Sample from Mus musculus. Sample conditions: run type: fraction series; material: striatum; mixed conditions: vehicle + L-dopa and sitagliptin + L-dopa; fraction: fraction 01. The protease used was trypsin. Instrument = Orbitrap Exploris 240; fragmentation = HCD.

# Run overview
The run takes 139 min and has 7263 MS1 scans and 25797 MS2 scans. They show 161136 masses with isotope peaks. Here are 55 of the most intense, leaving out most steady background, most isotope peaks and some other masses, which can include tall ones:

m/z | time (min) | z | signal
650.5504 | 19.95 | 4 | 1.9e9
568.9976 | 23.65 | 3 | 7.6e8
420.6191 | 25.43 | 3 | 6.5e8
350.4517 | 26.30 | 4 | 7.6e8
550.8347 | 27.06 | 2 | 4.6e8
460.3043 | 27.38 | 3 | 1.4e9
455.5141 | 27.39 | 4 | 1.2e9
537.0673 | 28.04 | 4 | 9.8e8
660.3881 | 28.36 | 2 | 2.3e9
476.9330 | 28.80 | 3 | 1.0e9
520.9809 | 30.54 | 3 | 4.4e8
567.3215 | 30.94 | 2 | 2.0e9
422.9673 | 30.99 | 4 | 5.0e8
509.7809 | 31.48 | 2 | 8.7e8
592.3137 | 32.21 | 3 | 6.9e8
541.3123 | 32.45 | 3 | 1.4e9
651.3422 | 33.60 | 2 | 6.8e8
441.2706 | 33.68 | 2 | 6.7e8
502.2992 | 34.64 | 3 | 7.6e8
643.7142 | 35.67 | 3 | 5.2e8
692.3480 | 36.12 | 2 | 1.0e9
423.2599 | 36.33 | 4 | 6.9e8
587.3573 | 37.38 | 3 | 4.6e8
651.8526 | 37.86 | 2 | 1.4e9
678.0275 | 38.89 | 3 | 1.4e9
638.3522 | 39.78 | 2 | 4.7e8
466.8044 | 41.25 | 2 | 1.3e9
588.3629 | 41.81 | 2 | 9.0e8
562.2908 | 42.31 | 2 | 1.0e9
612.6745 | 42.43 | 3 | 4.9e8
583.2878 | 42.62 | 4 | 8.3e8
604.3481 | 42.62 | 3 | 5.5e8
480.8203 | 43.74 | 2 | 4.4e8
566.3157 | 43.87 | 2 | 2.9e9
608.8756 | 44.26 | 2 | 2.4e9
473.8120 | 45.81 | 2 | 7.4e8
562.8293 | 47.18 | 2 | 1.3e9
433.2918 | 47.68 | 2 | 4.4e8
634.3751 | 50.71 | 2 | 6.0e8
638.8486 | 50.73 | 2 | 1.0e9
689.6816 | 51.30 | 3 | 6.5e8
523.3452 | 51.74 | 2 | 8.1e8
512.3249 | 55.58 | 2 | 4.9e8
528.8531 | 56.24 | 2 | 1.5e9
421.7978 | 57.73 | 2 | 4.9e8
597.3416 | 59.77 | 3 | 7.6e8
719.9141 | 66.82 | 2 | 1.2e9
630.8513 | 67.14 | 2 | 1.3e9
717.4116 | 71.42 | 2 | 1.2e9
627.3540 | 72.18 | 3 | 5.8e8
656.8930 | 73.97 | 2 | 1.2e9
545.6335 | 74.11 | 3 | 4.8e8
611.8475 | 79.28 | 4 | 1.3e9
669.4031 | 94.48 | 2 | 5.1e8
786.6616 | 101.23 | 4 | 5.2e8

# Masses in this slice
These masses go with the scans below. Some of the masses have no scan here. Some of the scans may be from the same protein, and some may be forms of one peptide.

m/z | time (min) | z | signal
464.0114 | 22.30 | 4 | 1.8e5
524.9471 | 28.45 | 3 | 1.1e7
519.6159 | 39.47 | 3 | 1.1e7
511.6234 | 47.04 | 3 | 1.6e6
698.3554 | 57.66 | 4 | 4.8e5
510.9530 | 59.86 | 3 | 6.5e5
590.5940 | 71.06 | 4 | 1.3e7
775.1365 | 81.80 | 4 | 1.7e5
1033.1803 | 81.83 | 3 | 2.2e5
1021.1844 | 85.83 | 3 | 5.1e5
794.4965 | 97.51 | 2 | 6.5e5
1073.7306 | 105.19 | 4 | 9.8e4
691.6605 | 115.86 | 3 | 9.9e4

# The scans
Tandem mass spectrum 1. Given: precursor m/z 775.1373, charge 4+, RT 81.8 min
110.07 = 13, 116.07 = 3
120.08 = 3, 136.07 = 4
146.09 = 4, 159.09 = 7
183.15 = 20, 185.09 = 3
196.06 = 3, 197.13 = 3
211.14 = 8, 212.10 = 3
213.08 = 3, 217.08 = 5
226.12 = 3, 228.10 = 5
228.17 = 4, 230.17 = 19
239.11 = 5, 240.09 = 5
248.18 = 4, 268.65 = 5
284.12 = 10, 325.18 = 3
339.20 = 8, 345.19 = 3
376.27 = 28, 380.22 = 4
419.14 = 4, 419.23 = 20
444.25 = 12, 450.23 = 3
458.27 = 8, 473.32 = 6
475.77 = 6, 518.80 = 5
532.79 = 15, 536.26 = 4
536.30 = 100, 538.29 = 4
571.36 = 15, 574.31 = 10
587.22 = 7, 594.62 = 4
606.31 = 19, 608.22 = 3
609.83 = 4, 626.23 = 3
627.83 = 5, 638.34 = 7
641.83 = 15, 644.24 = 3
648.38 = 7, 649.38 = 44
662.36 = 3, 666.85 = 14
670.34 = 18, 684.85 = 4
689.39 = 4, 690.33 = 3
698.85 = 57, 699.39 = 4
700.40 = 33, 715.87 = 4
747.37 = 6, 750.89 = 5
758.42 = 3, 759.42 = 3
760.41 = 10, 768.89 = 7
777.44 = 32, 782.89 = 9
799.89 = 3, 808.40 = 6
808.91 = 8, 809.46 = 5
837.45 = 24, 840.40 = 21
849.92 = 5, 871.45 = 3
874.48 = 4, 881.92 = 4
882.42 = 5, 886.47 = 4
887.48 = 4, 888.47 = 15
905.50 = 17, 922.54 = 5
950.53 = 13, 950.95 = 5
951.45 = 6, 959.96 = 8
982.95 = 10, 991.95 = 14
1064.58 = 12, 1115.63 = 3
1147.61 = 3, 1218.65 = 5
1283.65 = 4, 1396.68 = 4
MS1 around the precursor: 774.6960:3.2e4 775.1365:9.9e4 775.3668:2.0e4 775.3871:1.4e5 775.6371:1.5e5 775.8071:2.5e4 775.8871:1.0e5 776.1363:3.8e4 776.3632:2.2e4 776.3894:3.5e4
Peptide matches: {"(+229.16)-DIIEHLNM(+15.99)AGGPADTSDPLQQIC(+57.02)K(+229.16)": 0.99}
What each peak is:
y2	536.30
b11^2	698.85
y3	649.38
b4	700.40
y4	777.44
y1	376.27
b5	837.45
b14^2	840.40
int(PL-CO)	183.15
b5^2	419.23
b8^2	606.31
whole tag	230.17
b10^2	670.34
y5	905.50
b7^2	532.79
b3	571.36
b9^2	641.83
y5-NH3	888.47
b17^2	991.95
b6	950.53
Imm-H	110.07
b7	1064.58
y4-NH3	760.41
b17-H2O^2	982.95
int(PAD)	284.12
b13^2	782.89
int(PL)	211.14
int(PLQ)	339.20
b2	458.27
int(PADTSD)	587.22
b12^2	747.37
b6^2	475.77
int(DT)	217.08
a5	809.46
b9-CH4SO	1218.65
b15-NH3^2	882.42
a6	922.54
y2^2	268.65
b11	1396.68
int(DTSD)	419.14
b15-H2O^2	881.92
b1	345.19
int(GGP)	212.10
int(DP-CO)	185.09
y4-H2O	759.42
int(GPA)	226.12
int(DP)	213.08
y7	1115.63
b8-CH4SO	1147.61
b11-NH3^2	690.33

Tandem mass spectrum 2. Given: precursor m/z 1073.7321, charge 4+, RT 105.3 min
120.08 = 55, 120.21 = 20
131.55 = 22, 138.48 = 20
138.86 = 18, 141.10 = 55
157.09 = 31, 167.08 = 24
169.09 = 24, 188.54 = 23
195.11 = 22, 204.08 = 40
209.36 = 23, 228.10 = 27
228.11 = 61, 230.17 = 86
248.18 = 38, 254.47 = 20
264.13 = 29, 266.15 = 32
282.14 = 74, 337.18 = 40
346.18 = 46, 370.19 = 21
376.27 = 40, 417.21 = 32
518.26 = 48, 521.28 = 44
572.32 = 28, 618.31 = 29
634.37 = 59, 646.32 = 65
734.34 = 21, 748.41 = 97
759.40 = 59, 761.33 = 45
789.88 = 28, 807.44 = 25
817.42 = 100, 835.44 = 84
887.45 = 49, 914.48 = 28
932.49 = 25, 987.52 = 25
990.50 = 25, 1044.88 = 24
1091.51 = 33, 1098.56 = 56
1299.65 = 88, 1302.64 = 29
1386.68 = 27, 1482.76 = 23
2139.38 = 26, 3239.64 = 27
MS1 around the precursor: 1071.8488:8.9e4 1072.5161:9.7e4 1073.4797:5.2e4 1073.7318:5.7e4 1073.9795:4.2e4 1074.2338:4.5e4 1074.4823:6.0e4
Peptide matches: unidentified

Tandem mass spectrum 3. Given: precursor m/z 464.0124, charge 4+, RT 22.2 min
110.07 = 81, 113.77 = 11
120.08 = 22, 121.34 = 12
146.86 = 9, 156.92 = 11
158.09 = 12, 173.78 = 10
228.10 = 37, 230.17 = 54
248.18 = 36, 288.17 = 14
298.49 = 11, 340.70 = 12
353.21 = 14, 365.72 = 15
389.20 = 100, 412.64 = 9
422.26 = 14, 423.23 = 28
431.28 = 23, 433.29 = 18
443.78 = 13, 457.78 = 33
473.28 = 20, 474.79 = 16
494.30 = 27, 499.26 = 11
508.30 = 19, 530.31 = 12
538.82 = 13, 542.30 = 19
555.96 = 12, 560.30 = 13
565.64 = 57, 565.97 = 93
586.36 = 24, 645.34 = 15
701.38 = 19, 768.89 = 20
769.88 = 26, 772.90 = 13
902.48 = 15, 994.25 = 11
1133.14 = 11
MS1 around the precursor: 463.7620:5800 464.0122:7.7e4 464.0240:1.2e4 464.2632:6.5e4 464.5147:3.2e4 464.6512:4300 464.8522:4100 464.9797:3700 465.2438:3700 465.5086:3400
Peptide matches: {"(+229.16)-RTAATIATHDLQAVR": 0.90}
What each peak is:
Imm-H	110.07
whole tag	230.17
b7^2	457.78
b10^3	423.23
y5	586.36
y4	473.28
y6	701.38
b8^2	508.30
b5^2	365.72
b6^2	422.26
y1-NH3	158.09

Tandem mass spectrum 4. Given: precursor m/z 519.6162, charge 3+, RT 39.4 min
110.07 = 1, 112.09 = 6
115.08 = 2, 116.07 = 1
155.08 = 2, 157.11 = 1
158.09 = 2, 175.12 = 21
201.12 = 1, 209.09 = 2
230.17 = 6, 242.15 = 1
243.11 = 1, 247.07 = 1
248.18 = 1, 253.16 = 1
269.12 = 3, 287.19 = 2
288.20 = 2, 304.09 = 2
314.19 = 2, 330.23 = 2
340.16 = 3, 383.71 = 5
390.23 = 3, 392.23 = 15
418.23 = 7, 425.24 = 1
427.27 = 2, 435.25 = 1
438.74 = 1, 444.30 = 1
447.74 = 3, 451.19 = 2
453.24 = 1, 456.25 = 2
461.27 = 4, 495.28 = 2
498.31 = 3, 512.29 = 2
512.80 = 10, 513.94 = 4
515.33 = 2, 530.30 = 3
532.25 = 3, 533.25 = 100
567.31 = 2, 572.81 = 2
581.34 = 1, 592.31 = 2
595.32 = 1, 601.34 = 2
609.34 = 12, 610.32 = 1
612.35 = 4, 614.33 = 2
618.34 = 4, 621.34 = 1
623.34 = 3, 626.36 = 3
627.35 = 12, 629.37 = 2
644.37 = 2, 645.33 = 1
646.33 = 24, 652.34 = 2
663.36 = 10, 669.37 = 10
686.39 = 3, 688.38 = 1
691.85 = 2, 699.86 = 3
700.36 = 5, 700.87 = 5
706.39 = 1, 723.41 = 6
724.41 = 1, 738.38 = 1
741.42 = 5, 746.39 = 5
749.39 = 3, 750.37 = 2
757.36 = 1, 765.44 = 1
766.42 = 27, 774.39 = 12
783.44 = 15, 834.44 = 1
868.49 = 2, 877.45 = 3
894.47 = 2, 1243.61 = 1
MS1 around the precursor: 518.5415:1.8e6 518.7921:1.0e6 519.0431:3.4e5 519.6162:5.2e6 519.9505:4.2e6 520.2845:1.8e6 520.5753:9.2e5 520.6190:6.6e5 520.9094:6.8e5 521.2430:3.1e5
Peptide matches: {"(+229.16)-GMDLQPGNALRR": 0.99}
What each peak is:
b3	533.25
y7-NH3	766.42
b4	646.33
y1	175.12
y7^2	392.23
y7	783.44
b5	774.39
int(PGNALR)	609.34
y6-NH3	669.37
y9^2	512.80
b2	418.23
whole tag	230.17
Imm-R-NH3	112.09
a5	746.39
y7-NH3^2	383.71
parent-NH3^3	513.94
y5-NH3	612.35
a4	618.34
y6	686.39
int(PGNA)	340.16
int(PGN)	269.12
y8-NH3^2	447.74
a2	390.23
y4-NH3	498.31
y1-NH3	158.09
int(PG)	155.08
y3-NH3	427.27
y8-NH3	894.47
b1	287.19
y4	515.33
y8^2	456.25
y5	629.37
y2-NH3	314.19
y1-H2O	157.11
int(GNA)	243.11
int(PGNAL)	453.24
y3	444.30
b5-NH3	757.36
int(MD)	247.07
int(LQ)	242.15

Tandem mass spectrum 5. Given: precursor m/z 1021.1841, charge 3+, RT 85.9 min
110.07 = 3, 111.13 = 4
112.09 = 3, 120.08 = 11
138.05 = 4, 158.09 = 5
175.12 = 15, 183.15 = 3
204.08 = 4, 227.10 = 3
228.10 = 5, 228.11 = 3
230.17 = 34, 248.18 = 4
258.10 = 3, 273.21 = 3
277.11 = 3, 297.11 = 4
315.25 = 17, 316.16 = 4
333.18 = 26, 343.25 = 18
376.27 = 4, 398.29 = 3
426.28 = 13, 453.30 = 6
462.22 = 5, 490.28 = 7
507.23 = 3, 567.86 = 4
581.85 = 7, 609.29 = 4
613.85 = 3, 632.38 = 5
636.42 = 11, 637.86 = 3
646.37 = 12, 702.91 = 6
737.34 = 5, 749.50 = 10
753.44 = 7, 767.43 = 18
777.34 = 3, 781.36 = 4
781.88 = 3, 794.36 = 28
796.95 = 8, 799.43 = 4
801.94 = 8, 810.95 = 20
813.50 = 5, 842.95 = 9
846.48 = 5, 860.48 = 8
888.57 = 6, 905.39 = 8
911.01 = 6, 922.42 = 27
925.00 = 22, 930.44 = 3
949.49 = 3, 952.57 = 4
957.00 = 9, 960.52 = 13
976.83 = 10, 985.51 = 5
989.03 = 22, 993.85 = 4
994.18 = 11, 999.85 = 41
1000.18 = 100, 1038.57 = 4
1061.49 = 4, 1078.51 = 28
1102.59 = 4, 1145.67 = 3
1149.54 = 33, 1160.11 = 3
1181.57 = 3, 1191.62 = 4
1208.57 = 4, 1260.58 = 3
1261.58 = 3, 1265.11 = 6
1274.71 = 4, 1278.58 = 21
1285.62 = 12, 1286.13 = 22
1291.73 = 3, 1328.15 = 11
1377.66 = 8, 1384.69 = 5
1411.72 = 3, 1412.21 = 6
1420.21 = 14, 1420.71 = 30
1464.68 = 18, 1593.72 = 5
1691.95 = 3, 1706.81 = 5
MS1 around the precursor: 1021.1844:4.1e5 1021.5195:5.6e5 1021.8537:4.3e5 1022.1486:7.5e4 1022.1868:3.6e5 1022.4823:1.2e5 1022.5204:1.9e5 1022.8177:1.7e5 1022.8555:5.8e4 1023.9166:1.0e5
Peptide matches: {"(+229.16)-LM(+15.99)PLLRQEELESVEAGVQGGAFEGTR": 0.99}
What each peak is:
parent-CH4SO^3 M+1	1000.18
parent-CH4SO^3	999.85
whole tag	230.17
y12	1149.54
y8	794.36
y11	1078.51
y9	922.42
y3	333.18
y13	1278.58
b1	343.25
y15	1464.68
a1	315.25
y1	175.12
b2-CH4SO	426.28
Imm-F	120.08
b4-CH4SO	636.42
b5-CH4SO	749.50
b14^2	957.00
b12^2	842.95
y9-NH3	905.39
y14	1377.66
b2	490.28
y4	462.22
y16	1593.72
y1-NH3	158.09
y7	737.34
b5	813.50
y17	1706.81
b24-H2O^2	1384.69
y3-NH3	316.16
y11-NH3	1061.49
b11^2	799.43
b6-NH3	952.57
b20^2	1191.62
y5	609.29
y13-H2O M+1	1261.58
y13-H2O	1260.58
b9-CH4SO	1291.73
b8^2	613.85
int(EAG)	258.10
y8-NH3	777.34
Imm-R-NH3	112.09
y22^2	1181.57

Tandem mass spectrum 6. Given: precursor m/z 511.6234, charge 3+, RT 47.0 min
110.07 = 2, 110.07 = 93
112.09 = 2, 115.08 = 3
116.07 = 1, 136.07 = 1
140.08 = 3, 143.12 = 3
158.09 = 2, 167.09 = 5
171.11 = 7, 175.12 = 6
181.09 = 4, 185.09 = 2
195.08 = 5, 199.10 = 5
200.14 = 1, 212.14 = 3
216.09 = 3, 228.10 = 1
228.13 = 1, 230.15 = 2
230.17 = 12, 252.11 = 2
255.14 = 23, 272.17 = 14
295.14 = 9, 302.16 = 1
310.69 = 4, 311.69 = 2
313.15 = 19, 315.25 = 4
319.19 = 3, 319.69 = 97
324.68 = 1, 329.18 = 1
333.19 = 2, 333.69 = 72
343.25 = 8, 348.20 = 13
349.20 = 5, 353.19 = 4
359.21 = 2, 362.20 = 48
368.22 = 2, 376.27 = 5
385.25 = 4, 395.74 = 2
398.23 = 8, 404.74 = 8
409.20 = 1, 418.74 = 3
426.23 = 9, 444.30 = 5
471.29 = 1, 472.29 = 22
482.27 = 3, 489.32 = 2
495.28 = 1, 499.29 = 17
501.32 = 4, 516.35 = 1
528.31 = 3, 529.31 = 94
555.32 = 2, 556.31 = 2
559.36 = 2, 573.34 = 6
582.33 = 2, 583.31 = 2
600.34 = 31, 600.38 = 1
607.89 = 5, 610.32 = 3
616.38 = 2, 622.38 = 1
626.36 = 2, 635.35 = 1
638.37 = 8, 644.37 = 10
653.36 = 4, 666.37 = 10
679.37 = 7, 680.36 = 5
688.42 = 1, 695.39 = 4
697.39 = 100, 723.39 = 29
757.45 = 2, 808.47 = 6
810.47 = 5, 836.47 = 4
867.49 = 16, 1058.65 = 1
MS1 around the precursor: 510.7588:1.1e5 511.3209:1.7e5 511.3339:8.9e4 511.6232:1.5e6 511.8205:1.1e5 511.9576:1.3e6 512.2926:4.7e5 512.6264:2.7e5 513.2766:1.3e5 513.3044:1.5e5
Peptide matches: {"(+229.16)-LEGHGLPTNLPR": 0.99}
What each peak is:
y6	697.39
b3	529.31
Imm-H	110.07
b4^2	333.69
b5^2	362.20
y5	600.34
b5	723.39
y2-NH3	255.14
b2	472.29
int(PTN)	313.15
y4	499.29
y8	867.49
y2	272.17
whole tag	230.17
b4	666.37
int(PTN-H2O)	295.14
int(LPTN)	426.23
a4	638.37
b1	343.25
y6-H2O	679.37
int(GL)	171.11
y1	175.12
a6	808.47
int(GH-CO)	167.09
y7	810.47
int(PT)	199.10
y6-NH3	680.36
y6^2	349.20
a2	444.30
int(GH)	195.08
b6	836.47
a5	695.39
y3	385.25
a3	501.32
b5-H2O^2	353.19
a1	315.25
int(PT-H2O)	181.09
int(GL-CO)	143.12
y4-NH3	482.27
int(TN)	216.09
b6^2	418.74
Imm-R-NH3	112.09
y3-NH3	368.22
int(GHG)	252.11
y1-NH3	158.09
y5-H2O	582.33
y5-NH3	583.31
int(NL-CO)	200.14
b4-H2O^2	324.68
int(TNL)	329.18
int(NL)	228.13

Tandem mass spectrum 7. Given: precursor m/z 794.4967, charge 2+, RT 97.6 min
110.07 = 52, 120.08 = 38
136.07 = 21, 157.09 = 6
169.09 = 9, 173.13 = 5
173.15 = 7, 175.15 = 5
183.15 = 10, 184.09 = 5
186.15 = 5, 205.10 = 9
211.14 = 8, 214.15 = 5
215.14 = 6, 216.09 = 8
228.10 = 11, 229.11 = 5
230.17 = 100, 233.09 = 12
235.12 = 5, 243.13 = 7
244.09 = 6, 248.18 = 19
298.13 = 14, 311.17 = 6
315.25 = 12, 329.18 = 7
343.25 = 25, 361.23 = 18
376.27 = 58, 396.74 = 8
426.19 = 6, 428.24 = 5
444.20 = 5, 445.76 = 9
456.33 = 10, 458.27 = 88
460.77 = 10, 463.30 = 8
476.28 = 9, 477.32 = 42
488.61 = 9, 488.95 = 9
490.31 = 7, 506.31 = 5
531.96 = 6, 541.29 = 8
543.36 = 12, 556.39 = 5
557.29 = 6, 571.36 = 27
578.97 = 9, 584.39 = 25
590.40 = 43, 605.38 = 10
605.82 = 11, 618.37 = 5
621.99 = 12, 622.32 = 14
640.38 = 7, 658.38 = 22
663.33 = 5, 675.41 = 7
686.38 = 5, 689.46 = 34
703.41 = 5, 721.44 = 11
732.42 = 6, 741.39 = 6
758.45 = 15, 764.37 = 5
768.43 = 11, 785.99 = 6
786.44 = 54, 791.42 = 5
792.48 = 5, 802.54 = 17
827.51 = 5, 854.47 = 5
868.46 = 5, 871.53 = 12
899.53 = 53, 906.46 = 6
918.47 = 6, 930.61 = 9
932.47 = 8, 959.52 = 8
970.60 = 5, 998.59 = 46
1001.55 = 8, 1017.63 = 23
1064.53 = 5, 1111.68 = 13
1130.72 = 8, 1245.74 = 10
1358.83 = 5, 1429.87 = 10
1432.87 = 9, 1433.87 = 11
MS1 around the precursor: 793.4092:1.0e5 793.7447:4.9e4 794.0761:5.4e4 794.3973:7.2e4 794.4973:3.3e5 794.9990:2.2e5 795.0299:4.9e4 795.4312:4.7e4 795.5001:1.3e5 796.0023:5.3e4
Peptide matches: {"(+229.16)-IDISQLVITK(+229.16)": 0.99}
What each peak is:
whole tag	230.17
b2	458.27
y1	376.27
b5	786.44
b6	899.53
b7	998.59
y3	590.40
y2	477.32
y4	689.46
b3	571.36
b1	343.25
y7	1017.63
b4	658.38
y5	802.54
a5	758.45
b8	1111.68
a6	871.53
a3	543.36
a1	315.25
b5-H2O	768.43
y9	1245.74
y6	930.61
y8	1130.72
int(SQ)	216.09
int(ISQ)	329.18
b4-H2O	640.38
int(IT)	215.14
parent-NH3^2	785.99
int(ISQ-H2O)	311.17
a7	970.60
int(DISQ)	444.20
int(SQLV)	428.24
int(DI)	229.11

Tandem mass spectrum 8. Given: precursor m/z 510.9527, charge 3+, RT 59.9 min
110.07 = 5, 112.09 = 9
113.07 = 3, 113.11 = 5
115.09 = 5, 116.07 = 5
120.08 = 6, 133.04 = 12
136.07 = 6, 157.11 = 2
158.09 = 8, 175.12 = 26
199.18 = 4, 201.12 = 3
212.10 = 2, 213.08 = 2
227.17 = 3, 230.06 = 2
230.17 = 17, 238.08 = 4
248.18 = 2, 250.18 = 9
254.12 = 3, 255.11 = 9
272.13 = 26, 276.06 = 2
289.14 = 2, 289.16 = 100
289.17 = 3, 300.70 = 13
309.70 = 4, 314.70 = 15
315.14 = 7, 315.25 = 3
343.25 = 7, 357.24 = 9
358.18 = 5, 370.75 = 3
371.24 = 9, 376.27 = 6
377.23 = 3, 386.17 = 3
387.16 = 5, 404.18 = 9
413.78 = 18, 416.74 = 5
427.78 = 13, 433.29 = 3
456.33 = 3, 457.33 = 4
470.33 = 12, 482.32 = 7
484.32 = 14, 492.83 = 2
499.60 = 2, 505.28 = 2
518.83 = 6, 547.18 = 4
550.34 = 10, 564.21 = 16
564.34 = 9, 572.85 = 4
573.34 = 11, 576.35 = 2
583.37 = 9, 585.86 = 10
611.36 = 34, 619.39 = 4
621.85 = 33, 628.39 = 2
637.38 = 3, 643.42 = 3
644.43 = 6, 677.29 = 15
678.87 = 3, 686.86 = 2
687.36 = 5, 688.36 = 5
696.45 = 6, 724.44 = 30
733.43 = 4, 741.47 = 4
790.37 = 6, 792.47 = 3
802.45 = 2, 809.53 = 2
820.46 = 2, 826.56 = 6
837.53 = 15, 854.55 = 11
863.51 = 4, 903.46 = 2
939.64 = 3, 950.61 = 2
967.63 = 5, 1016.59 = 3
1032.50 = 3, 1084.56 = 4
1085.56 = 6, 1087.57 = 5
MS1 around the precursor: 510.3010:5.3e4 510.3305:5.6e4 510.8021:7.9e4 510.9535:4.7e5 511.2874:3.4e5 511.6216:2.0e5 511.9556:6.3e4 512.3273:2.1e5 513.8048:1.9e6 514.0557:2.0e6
Peptide matches: {"(+229.16)-LRELLLC(+57.02)N(+0.98)NR": 0.99}
What each peak is:
y2	289.16
b3-NH3	611.36
b8^2	621.85
b4-NH3	724.44
y1	175.12
y2-NH3	272.13
whole tag	230.17
y4	564.21
y5	677.29
b5-NH3	837.53
b3^2	314.70
b6^2	484.32
b5^2	427.78
Imm-C(cam)	133.04
b5	854.55
y3	404.18
Imm-R-NH3	112.09
b4^2	371.24
b7^2	564.34
b2^2	250.18
y1-NH3	158.09
b2-NH3	482.32
b1	343.25
a5	826.56
y6	790.37
y3-NH3	387.16
b6	967.63
b4	741.47
y4-NH3	547.18
int(LL-CO)	199.18
a1	315.25
y3-H2O	386.17
a6	939.64
b9^2	678.87
y8	1032.50
int(LL)	227.17
b6-NH3	950.61
y7	903.46
b3	628.39
parent-NH3^3	505.28
int(C(+57.02)N(+0.98))	276.06
y1-H2O	157.11

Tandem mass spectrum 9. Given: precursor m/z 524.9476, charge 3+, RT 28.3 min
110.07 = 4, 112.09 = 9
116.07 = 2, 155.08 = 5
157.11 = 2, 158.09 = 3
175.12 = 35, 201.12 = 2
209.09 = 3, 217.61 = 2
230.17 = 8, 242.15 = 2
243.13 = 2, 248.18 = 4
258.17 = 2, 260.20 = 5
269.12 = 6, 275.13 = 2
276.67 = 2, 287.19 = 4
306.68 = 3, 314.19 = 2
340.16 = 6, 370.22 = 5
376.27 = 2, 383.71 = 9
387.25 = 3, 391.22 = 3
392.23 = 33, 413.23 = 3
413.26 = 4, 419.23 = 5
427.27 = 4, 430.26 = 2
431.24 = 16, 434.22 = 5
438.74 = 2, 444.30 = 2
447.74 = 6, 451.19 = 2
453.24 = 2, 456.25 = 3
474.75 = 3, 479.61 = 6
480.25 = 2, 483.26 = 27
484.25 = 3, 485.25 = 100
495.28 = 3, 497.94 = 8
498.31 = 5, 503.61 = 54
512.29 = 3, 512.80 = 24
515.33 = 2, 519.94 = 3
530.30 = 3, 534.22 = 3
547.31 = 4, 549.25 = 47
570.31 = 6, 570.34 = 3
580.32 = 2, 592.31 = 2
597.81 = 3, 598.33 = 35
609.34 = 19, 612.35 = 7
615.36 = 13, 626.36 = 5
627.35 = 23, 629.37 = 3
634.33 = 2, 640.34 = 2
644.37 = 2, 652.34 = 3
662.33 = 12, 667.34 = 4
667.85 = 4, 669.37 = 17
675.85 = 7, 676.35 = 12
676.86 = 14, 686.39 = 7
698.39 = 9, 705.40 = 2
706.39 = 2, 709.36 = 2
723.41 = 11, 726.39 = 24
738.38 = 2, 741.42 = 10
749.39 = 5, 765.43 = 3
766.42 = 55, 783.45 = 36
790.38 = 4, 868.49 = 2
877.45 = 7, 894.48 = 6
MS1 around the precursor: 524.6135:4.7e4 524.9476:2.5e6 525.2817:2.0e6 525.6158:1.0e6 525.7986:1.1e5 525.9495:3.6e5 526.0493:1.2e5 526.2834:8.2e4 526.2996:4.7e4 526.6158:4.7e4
Against scan 4, this peptide measures about 15.99 Da heavier. Recurring here: scan 4's y3, y4, y5, y6, y7, y7^2, y8^2 and y9^2. Shifted by that mass: that scan's b2 to 434.22, b3 to 549.25, b4 to 662.33, b5 to 790.38.
Peptide matches: {"(+229.16)-GM(+15.99)DLQPGNALRR": 0.99}
What each peak is:
b3-CH4SO	485.25
y7-NH3	766.42
parent-CH4SO^3	503.61
b3	549.25
y7	783.45
y1	175.12
b4-CH4SO	598.33
y7^2	392.23
b5-CH4SO	726.39
y9^2	512.80
int(PGNALR)	609.34
y6-NH3	669.37
b4	662.33
y7-NH3^2	383.71
Imm-R-NH3	112.09
whole tag	230.17
y6	686.39
y5-NH3	612.35
y10^2	570.31
y8-NH3^2	447.74
int(PGNA)	340.16
int(PGN)	269.12
y8-NH3	894.48
y4-NH3	498.31
b2	434.22
b2-CH4SO	370.22
b5	790.38
y3-NH3	427.27
b1	287.19
y1-NH3	158.09
y5	629.37
y8^2	456.25
y5-NH3^2	306.68
y4	515.33
int(PGNAL)	453.24
y2-NH3	314.19
y3	444.30
y1-H2O	157.11
y4^2	258.17
a4	634.33

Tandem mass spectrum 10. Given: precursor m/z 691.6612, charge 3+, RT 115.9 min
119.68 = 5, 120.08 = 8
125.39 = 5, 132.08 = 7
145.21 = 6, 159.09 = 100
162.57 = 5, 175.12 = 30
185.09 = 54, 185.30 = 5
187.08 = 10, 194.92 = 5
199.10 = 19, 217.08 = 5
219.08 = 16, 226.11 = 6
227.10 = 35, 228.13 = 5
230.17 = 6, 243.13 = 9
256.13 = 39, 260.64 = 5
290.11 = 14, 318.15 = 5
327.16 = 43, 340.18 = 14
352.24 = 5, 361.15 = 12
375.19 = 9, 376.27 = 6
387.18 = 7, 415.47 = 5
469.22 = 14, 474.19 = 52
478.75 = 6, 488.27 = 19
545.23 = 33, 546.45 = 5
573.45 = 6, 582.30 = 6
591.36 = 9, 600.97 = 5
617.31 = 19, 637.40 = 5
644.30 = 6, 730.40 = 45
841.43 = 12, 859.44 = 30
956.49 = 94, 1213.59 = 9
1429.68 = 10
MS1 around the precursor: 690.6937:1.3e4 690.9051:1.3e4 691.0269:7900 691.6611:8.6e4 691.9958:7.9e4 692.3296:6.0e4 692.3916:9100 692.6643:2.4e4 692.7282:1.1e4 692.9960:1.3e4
Peptide matches: {"(+42.01)-AAAAM(+15.99)AVSEAWPELELAER": 0.99}
What each peak is:
Imm-W	159.09
y8	956.49
b2	185.09
b5	474.19
y6	730.40
b4	327.16
b3	256.13
int(PE)	227.10
b6	545.23
y1	175.12
y7	859.44
int(PE-CO)	199.10
y4	488.27
y5	617.31
int(AM(+15.99))	219.08
int(AAM(+15.99))	290.11
int(PELE)	469.22
int(PEL)	340.18
y7-H2O	841.43
int(AAAM(+15.99))	361.15
y12	1429.68
y10	1213.59
int(EL)	243.13
y3	375.19
int(AVSE)	387.18
int(PELEL)	582.30
b7	644.30
y8^2	478.75
int(M(+15.99)AV)	318.15
a3	228.13
int(SE)	217.08

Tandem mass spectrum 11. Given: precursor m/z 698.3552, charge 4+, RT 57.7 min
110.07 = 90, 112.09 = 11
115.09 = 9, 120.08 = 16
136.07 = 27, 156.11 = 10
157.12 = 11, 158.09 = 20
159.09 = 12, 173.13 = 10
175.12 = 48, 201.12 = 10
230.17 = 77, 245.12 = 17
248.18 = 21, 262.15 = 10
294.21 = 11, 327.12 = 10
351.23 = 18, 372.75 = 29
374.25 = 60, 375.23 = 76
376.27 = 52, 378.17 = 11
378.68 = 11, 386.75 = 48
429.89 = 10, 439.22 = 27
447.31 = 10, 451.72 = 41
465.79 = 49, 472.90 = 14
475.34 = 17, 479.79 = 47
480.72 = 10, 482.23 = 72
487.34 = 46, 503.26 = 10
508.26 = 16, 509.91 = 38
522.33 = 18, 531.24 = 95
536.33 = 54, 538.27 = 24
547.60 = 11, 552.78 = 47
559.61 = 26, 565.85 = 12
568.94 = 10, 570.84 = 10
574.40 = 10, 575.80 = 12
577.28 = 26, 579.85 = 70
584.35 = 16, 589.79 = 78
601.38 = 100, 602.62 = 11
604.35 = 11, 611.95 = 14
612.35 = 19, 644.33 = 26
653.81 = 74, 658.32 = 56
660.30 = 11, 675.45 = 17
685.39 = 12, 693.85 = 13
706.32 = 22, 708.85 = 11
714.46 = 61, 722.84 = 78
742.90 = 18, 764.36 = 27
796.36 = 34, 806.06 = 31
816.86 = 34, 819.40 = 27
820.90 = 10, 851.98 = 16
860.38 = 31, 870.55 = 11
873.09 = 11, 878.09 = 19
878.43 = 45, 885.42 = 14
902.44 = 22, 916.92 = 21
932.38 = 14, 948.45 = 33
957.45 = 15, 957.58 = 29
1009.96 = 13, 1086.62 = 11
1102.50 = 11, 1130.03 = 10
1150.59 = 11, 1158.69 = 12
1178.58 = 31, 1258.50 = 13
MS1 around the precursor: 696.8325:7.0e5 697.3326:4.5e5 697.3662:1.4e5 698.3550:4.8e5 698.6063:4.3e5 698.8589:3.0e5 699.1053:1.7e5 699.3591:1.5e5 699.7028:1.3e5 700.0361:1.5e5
Peptide matches: {"(+229.16)-K(+229.16)NAWLSPNDSDRELESDLSR": 0.99}
What each peak is:
whole tag	230.17
y3	375.23
y11^2	653.81
b6^2	579.85
b5^2	536.33
b3^2	386.75
y1	175.12
y9^2	552.78
b4^2	479.79
y14^2	816.86
y8	948.45
y15^2	860.38
b17^3	806.06
y7	819.40
y5	577.28
y6	706.32
y16^2	916.92
y1-NH3	158.09
b2^2	351.23
b9^2	742.90
y2-NH3	245.12
parent-H2O^4	693.85
y17^2	1009.96
b6	1158.69
Imm-W	159.09
b8^2	685.39
b1^2	294.21
y19^2	1102.50
Imm-R-NH3	112.09
y2	262.15
int(PND)	327.12
b6-H2O^2	570.84

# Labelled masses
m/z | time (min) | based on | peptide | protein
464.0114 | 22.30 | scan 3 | (+229.16)-RTAATIATHDLQAVR | Lrrc47
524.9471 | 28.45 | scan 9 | (+229.16)-GM(+15.99)DLQPGNALRR | Lrrc47
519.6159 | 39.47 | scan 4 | (+229.16)-GMDLQPGNALRR | Lrrc47
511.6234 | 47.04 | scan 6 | (+229.16)-LEGHGLPTNLPR | Ehd2
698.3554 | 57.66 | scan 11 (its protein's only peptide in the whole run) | (+229.16)-K(+229.16)NAWLSPNDSDRELESDLSR | Unc13c (rests on one peptide)
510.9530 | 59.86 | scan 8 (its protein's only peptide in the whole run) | (+229.16)-LRELLLC(+57.02)N(+0.98)NR | Rabggta (rests on one peptide)
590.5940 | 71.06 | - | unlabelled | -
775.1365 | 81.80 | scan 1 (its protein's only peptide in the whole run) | (+229.16)-DIIEHLNM(+15.99)AGGPADTSDPLQQIC(+57.02)K(+229.16) | Nup62 (rests on one peptide)
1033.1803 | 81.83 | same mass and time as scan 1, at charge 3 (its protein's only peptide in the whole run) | (+229.16)-DIIEHLNM(+15.99)AGGPADTSDPLQQIC(+57.02)K(+229.16) | Nup62 (rests on one peptide)
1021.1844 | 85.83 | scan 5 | (+229.16)-LM(+15.99)PLLRQEELESVEAGVQGGAFEGTR | Ehd2
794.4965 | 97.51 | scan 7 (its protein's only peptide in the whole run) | (+229.16)-IDISQLVITK(+229.16) | Pold1 (rests on one peptide)
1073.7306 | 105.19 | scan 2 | unlabelled | -
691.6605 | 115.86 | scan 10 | (+42.01)-AAAAM(+15.99)AVSEAWPELELAER | Lrrc47

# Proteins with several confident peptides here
- Scans 3, 4, 9 and 10: 3 peptides of Leucine-rich repeat-containing protein 47 (Lrrc47, Q505F5). These scans cover residues 2-20, 342-353 and 369-383 of its 581 residues.
- Scans 5 and 6: 2 peptides of EH domain-containing protein 2 (Ehd2, Q8BH64). These scans cover residues 393-418 and 517-528 of its 543 residues.